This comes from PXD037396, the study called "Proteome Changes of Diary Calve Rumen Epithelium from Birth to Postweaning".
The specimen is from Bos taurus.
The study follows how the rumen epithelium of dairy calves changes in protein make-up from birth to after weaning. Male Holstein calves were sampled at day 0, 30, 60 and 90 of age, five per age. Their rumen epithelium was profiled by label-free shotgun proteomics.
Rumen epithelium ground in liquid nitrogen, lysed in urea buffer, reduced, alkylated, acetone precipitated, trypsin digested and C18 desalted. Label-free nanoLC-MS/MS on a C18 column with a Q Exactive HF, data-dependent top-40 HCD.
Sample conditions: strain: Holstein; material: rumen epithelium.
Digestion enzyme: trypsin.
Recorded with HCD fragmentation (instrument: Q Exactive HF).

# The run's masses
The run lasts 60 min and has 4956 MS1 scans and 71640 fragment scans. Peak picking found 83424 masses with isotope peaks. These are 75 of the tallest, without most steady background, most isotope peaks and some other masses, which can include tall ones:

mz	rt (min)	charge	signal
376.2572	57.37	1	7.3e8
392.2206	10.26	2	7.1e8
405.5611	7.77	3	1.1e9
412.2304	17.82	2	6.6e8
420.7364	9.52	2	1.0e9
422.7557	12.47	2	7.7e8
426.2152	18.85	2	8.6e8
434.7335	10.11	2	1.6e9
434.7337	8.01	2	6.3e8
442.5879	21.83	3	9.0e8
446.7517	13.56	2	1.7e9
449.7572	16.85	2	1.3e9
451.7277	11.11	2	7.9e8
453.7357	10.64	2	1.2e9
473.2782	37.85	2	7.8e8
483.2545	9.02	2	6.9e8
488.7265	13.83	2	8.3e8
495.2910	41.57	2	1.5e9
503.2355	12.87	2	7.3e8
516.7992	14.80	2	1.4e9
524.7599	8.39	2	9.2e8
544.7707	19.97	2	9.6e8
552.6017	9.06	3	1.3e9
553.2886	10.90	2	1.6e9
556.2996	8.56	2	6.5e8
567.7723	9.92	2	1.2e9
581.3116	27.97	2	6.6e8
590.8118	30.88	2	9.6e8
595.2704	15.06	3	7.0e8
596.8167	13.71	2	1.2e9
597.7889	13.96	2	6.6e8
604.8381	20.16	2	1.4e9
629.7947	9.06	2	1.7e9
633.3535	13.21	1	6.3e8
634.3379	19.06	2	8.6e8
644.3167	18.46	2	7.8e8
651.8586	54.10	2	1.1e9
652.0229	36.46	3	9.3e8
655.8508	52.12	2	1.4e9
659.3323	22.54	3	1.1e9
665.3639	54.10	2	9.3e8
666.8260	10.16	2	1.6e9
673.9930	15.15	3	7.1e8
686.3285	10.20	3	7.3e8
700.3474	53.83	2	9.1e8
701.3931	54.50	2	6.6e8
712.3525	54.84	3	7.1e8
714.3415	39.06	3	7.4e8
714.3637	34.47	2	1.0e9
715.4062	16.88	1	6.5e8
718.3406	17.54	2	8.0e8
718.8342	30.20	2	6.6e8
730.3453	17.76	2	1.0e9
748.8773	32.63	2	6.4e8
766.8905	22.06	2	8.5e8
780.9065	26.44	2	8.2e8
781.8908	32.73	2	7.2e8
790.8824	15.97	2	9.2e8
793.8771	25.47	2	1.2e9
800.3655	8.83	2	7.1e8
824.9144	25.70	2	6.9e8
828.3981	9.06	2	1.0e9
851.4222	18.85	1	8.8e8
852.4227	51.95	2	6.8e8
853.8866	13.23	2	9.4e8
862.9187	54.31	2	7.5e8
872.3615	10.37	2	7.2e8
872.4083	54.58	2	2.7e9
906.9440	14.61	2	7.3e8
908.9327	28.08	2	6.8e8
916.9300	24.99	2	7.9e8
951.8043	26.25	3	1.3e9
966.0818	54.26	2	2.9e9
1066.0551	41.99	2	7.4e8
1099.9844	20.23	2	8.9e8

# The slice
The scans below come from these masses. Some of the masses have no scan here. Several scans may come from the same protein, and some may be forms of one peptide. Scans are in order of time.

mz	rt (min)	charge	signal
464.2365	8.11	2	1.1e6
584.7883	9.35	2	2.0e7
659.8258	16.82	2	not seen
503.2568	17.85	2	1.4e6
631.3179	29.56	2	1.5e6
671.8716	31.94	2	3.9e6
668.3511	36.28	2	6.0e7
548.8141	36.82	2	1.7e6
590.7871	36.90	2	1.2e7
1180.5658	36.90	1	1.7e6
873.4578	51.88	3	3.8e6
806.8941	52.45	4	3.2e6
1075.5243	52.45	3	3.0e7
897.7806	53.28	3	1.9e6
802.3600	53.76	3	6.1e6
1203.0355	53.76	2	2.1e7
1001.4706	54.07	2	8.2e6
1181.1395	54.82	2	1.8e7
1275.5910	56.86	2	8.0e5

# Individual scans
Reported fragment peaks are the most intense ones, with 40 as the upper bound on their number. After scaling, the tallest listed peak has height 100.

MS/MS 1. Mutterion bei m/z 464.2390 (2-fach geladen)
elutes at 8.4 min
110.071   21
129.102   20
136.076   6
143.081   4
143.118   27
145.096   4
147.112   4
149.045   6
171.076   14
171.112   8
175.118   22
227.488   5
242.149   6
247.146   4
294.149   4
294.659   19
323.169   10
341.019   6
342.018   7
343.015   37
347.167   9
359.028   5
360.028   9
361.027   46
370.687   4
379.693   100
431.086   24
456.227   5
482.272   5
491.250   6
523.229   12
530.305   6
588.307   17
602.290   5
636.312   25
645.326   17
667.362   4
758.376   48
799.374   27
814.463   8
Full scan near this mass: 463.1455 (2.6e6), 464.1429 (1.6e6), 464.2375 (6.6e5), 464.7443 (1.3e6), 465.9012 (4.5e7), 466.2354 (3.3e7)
Best candidate: KYLSTC(cam)R
Reliability: 90%
Fragment assignments: 175.12 (y1), 523.23 (y4), 636.31 (y5), 799.37 (y6), 136.08 (imm(Y))

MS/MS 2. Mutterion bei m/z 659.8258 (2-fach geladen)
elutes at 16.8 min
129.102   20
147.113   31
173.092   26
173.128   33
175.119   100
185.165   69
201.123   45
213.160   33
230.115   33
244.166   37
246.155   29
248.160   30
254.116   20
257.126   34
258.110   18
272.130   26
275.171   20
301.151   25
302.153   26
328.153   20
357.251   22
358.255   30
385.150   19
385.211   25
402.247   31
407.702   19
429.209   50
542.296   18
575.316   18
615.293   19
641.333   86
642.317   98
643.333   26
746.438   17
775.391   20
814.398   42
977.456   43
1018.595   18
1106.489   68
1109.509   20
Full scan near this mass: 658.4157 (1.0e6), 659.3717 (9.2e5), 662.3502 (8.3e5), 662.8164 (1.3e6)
Best candidate: LVESDAEAETVR
Reliability: 99%
Fragment assignments: 175.12 (y1), 575.32 (y5), 775.39 (y7), 977.46 (y9), 1106.49 (y10), 213.16 (b2), 615.29 (b6), 185.17 (a2)

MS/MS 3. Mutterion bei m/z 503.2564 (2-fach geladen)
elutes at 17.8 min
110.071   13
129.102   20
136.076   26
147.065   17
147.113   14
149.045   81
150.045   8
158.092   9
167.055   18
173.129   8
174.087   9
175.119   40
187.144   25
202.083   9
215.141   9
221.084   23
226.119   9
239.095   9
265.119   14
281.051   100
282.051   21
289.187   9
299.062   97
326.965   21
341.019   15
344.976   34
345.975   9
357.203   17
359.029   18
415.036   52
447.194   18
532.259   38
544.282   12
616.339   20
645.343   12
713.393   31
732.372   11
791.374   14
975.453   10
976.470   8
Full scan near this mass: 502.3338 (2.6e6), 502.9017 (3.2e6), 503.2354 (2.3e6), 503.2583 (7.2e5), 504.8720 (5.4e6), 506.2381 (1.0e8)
Best candidate: YEPGAAELR
Reliability: 98%
Fragment assignments: 175.12 (y1), 616.34 (y6), 713.39 (y7), 357.20 (y7++), 447.19 (b4), 158.09 (y1-NH3), 265.12 (a2), 136.08 (imm(Y))

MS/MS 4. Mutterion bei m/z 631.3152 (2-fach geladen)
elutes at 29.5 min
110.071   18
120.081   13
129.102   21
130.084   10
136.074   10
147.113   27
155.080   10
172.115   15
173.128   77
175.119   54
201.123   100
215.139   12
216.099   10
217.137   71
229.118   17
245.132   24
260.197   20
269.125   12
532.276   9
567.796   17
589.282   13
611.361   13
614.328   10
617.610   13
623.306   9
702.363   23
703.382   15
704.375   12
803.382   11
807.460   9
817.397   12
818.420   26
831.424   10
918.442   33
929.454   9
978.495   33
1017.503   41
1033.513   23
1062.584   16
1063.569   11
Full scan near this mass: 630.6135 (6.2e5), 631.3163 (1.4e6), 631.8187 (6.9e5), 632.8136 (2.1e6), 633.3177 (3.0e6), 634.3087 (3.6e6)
Best candidate: DISQDSLQDIK
Reliability: 80%
Fragment assignments: 147.11 (y1), 260.20 (y2), 818.42 (y7), 1033.51 (y9), 229.12 (b2), 129.10 (y1-H2O), 130.08 (y1-NH3), 929.45 (y8-NH3), 201.12 (a2)

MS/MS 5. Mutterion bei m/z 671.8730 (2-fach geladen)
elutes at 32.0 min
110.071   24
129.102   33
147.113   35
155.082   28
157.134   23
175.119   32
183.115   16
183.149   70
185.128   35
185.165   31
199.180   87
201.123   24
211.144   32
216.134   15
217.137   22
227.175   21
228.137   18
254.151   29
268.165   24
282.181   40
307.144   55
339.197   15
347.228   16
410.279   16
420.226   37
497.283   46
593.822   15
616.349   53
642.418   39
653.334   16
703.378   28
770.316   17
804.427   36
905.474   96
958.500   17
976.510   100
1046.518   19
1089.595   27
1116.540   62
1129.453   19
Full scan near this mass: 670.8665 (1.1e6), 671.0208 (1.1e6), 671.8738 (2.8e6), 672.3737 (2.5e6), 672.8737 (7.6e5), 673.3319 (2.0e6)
Best candidate: VGPLATTSPVLC(cam)K
Reliability: 99%
Fragment assignments: 147.11 (y1), 307.14 (y2), 420.23 (y3), 616.35 (y5), 703.38 (y6), 804.43 (y7), 905.47 (y8), 976.51 (y9), 1089.60 (y10), 593.82 (y11++), 254.15 (b3), 958.50 (y9-H2O), 129.10 (a2), 155.08 (int(GP)), 157.13 (int(LA-CO)), 183.15 (int(PL-CO)), 185.13 (int(LA)), 211.14 (int(PL)), 268.17 (int(GPL)), 282.18 (int(PLA))

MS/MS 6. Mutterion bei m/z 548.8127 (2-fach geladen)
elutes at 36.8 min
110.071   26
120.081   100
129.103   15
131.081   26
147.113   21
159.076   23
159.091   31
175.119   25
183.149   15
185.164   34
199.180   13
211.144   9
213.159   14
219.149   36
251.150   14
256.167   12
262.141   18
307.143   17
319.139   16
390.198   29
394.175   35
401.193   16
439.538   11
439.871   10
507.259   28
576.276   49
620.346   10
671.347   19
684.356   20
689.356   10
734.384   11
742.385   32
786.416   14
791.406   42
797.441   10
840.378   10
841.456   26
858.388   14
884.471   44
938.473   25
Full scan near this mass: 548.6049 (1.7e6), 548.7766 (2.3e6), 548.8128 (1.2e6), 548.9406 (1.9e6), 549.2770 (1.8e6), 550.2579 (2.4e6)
Best candidate: VLSLSVWHR
Reliability: 99%
Fragment assignments: 175.12 (y1), 684.36 (y5), 797.44 (y6), 884.47 (y7), 213.16 (b2), 185.16 (a2), 110.07 (imm(H)), 159.09 (imm(W))

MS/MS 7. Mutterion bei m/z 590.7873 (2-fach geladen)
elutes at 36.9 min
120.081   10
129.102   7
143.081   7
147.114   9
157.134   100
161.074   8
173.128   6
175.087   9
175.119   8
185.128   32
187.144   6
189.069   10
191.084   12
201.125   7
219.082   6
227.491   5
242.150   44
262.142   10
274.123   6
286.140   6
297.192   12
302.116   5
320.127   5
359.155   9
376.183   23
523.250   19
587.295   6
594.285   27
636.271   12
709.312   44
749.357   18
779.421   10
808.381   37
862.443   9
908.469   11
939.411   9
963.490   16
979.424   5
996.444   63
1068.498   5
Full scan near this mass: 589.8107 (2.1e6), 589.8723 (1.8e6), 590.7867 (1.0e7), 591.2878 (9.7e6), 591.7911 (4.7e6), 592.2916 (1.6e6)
Best candidate: ALGMVDAFNDK
Reliability: 99%
Fragment assignments: 147.11 (y1), 262.14 (y2), 376.18 (y3), 523.25 (y4), 594.29 (y5), 709.31 (y6), 808.38 (y7), 939.41 (y8), 996.44 (y9), 185.13 (b2), 242.15 (b3), 587.30 (b6), 129.10 (y1-H2O), 359.16 (y3-NH3), 979.42 (y9-NH3), 157.13 (a2), 161.07 (int(GM-CO)), 189.07 (int(GM)), 286.14 (int(VDA)), 120.08 (imm(F))

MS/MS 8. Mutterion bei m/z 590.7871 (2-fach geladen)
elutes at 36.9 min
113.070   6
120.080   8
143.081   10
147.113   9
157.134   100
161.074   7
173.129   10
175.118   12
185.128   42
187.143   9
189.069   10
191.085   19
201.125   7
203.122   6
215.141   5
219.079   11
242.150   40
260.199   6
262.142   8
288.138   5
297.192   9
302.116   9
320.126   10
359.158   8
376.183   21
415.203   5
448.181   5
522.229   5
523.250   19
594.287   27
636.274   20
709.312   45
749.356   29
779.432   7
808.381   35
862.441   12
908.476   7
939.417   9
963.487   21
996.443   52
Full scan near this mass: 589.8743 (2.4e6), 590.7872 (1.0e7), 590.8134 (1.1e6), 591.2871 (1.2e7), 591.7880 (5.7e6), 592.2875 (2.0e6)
Same precursor as scan 7 and at about the same time. The peaks in common include scan 7's y2, y3, y4, y5, y6, y7, y8 and y9.
Best candidate: ALGMVDAFNDK
Reliability: 99%
Fragment assignments: 147.11 (y1), 262.14 (y2), 376.18 (y3), 523.25 (y4), 594.29 (y5), 709.31 (y6), 808.38 (y7), 939.42 (y8), 996.44 (y9), 185.13 (b2), 242.15 (b3), 359.16 (y3-NH3), 157.13 (a2), 161.07 (int(GM-CO)), 189.07 (int(GM)), 288.14 (int(GMV)), 448.18 (int(DAFN)), 120.08 (imm(F))

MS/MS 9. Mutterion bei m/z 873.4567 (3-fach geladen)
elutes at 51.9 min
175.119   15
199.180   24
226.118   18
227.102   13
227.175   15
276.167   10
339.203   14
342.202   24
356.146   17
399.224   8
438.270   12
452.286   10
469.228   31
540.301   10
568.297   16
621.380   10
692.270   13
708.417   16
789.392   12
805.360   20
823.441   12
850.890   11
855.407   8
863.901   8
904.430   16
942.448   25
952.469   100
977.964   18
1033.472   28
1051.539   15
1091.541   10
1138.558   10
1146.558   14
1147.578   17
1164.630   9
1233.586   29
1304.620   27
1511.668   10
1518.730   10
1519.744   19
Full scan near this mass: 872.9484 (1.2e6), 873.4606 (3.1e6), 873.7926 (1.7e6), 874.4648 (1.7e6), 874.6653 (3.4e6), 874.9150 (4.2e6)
Best candidate: VPQLLIAPFKEEDEWDSPHIVR
Reliability: 90%
Fragment assignments: 175.12 (y1), 621.38 (y5), 708.42 (y6), 823.44 (y7), 1138.56 (y9), 1511.67 (y12), 942.45 (y15++), 977.96 (y16++), 438.27 (b4), 339.20 (int(PQL)), 452.29 (int(PQLL))
Probably co-isolated: ILDVASLEVLNEC(cam)NR (2+), giving 227.18 (b2), 342.20 (b3), 805.36 (y6), 904.43 (y7), 1033.47 (y8), 1146.56 (y9), 1233.59 (y10), 1304.62 (y11)

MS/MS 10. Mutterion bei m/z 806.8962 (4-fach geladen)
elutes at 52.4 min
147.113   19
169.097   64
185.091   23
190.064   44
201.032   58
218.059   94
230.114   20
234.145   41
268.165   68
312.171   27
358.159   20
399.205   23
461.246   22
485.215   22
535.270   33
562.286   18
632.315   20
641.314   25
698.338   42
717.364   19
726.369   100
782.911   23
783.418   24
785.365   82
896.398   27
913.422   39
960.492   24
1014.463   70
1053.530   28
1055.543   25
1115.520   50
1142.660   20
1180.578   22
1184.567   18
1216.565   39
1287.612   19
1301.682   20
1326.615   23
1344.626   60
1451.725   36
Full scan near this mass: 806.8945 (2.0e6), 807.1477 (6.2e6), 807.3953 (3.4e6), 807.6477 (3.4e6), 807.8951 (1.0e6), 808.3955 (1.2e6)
Best candidate: GC(cam)PAVMPIDHVYGTLGIVGATTTQSYSDVSK
Reliability: 90%
Fragment assignments: 147.11 (y1), 234.15 (y2), 535.27 (y5), 698.34 (y6), 785.37 (y7), 913.42 (y8), 1014.46 (y9), 1115.52 (y10), 1216.57 (y11), 1287.61 (y12), 1344.63 (y13), 218.06 (b2), 485.22 (b5), 896.40 (y8-NH3), 1326.62 (y13-H2O), 190.06 (a2), 169.10 (int(PA)), 230.11 (int(TQ)), 268.17 (int(PAV)), 399.21 (int(PAVM))

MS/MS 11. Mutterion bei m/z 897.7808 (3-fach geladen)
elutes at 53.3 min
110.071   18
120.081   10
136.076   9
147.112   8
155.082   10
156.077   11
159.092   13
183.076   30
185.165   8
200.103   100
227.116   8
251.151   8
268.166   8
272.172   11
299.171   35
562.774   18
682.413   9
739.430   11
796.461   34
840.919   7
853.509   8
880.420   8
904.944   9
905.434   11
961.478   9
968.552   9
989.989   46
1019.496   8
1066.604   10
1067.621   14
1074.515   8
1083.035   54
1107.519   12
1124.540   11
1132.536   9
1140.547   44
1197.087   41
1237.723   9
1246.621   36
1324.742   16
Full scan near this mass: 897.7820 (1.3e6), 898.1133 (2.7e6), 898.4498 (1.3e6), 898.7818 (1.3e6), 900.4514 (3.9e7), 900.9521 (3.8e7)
Best candidate: AQVLDWGLQEQLWPHMEAMRPR
Reliability: 99%
Fragment assignments: 272.17 (y2), 1124.54 (y9), 562.77 (y9++), 840.92 (y13++), 904.94 (y14++), 961.48 (y15++), 989.99 (y16++), 1083.04 (y17++), 1197.09 (y19++), 1246.62 (y20++), 200.10 (b2), 299.17 (b3), 1132.54 (b19++), 1107.52 (y9-NH3), 1074.52 (y17-NH3++), 183.08 (b2-NH3), 110.07 (imm(H)), 159.09 (imm(W))

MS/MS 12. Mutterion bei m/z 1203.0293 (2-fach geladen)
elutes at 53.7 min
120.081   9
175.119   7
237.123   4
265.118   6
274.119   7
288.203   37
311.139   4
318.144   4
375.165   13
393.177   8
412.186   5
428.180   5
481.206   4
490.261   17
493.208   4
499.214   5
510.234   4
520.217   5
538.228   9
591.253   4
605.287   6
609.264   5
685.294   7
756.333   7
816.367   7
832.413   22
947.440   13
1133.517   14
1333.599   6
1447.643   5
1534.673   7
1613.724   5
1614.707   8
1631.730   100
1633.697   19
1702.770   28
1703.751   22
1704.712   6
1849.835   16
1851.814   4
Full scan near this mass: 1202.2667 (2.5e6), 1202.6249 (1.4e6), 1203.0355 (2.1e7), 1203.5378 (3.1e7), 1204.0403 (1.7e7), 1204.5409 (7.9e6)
Best candidate: GSFTYFAPSNEAWDNLDSDIR
Reliability: 99%
Fragment assignments: 175.12 (y1), 288.20 (y2), 490.26 (y4), 605.29 (y5), 832.41 (y7), 947.44 (y8), 1133.52 (y9), 1333.60 (y11), 1447.64 (y12), 1534.67 (y13), 1631.73 (y14), 816.37 (y14++), 1702.77 (y15), 1849.84 (y16), 393.18 (b4), 1613.72 (y14-H2O), 1614.71 (y14-NH3), 274.12 (b3-H2O), 375.17 (b4-H2O), 538.23 (b5-H2O), 685.29 (b6-H2O), 756.33 (b7-H2O), 237.12 (int(TY-CO)), 265.12 (int(TY)), 311.14 (int(YF)), 412.19 (int(FTY)), 428.18 (int(PSNE)), 499.21 (int(PSNEA)), 120.08 (imm(F))

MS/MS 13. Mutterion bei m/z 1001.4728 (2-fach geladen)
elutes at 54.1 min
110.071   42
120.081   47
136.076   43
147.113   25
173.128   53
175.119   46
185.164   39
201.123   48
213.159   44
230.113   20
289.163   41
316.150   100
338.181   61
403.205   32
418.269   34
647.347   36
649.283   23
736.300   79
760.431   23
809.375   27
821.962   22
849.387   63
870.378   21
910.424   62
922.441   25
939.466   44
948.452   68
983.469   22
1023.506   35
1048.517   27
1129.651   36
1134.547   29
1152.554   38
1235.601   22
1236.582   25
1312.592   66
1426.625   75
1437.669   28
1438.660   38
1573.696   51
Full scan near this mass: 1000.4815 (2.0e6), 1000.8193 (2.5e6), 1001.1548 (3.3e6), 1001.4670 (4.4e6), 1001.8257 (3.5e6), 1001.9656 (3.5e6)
Best candidate: SLDLFNC(cam)EITNLEDYR
Reliability: 90%
Fragment assignments: 175.12 (y1), 338.18 (y2), 809.38 (y6), 910.42 (y7), 1023.51 (y8), 1152.55 (y9), 1312.59 (y10), 1426.63 (y11), 1573.70 (y12), 201.12 (b2), 316.15 (b3), 1134.55 (y9-H2O), 173.13 (a2), 120.08 (imm(F)), 136.08 (imm(Y))
Probably co-isolated: VLYAAELSQMQTQVSDTSVVLSMDNNR (3+), giving 213.16 (b2), 289.16 (y2), 403.21 (y3), 736.30 (y6), 849.39 (y7), 948.45 (y8), 1235.60 (y11), 1437.67 (y13)

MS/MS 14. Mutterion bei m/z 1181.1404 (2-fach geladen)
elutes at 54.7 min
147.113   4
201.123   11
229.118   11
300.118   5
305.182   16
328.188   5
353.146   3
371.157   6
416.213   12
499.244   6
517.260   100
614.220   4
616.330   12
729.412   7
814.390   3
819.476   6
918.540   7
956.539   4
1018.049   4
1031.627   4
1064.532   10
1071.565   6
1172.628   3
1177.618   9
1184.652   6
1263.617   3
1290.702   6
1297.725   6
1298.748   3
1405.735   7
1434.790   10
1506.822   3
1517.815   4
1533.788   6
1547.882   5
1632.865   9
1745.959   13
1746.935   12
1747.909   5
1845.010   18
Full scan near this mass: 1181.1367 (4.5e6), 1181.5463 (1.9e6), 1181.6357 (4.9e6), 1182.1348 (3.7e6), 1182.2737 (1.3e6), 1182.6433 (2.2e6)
Best candidate: DIVTNN(deam)GVIHLIDQVLVPDSAK
Reliability: 80%
Runners-up: DIVTN(deam)NGVIHLIDQVLVPDSAK, probability 15%
Positional isomers that this scan does not fully resolve.
Fragment assignments, assuming the first: 147.11 (y1), 305.18 (y3), 517.26 (y5), 616.33 (y6), 729.41 (y7), 956.54 (y9), 1071.57 (y10), 1184.65 (y11), 1297.73 (y12), 1434.79 (y13), 1547.88 (y14), 229.12 (b2), 328.19 (b3), 814.39 (b8), 1064.53 (b10), 1177.62 (b11), 1290.70 (b12), 1405.74 (b13), 1533.79 (b14), 1632.87 (b15), 1845.01 (b17), 499.24 (y5-H2O), 201.12 (a2), 1172.63 (precursor-NH3++), 300.12 (int(PDS)), 371.16 (int(PDSA))

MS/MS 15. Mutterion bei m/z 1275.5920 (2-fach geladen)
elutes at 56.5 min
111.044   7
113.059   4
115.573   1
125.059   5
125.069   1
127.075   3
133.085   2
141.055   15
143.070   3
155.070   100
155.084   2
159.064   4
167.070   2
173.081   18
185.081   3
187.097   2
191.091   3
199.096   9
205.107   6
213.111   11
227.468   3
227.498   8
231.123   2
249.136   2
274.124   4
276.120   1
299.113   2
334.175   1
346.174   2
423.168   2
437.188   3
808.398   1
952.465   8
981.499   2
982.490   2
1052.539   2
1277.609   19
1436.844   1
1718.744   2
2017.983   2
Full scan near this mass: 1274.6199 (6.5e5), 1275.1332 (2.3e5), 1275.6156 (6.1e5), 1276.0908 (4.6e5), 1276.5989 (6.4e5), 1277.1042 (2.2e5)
Best candidate: unknown

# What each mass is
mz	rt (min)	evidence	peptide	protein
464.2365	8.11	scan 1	KYLSTC(cam)R	POSTN
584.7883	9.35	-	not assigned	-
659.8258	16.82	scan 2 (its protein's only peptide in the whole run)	LVESDAEAETVR	CRNKL1 (rests on one peptide)
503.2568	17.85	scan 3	YEPGAAELR	SYTL1
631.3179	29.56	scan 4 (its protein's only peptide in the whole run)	DISQDSLQDIK (uncertain)	ARIH1, if the peptide is right (rests on one peptide)
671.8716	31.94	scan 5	VGPLATTSPVLC(cam)K	ISYNA1
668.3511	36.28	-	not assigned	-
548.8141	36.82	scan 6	VLSLSVWHR	SYTL1
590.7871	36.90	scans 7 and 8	ALGMVDAFNDK	Serpin domain-containing protein (A0A3Q1LMW6)
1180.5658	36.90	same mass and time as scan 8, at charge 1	ALGMVDAFNDK	Serpin domain-containing protein (A0A3Q1LMW6)
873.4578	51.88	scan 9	VPQLLIAPFKEEDEWDSPHIVR	P4HA2
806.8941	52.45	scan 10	GC(cam)PAVMPIDHVYGTLGIVGATTTQSYSDVSK	POSTN
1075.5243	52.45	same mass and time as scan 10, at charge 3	GC(cam)PAVMPIDHVYGTLGIVGATTTQSYSDVSK	POSTN
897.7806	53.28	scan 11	AQVLDWGLQEQLWPHMEAMRPR	ISYNA1
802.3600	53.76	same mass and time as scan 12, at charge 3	GSFTYFAPSNEAWDNLDSDIR	POSTN
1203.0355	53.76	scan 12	GSFTYFAPSNEAWDNLDSDIR	POSTN
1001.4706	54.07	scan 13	SLDLFNC(cam)EITNLEDYR	ANP32E
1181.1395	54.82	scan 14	DIVTNN(deam)GVIHLIDQVLVPDSAK (site uncertain)	POSTN
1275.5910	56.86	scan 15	not assigned	-

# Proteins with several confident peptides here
- Scans 1, 10, 12 and 14: 4 peptides of Periostin (POSTN, D1Z308). These scans cover residues 55-61, 91-121, 130-150 and 350-371 of its 836 residues.
- Scans 3 and 6: 2 peptides of Synaptotagmin-like protein 1 (SYTL1, E1BBK9). These scans cover residues 298-306 and 369-377 of its 598 residues.
- Scans 5 and 11: 2 peptides of Inositol-3-phosphate synthase 1 (ISYNA1, Q2NL29). These scans cover residues 154-175 and 516-528 of its 557 residues.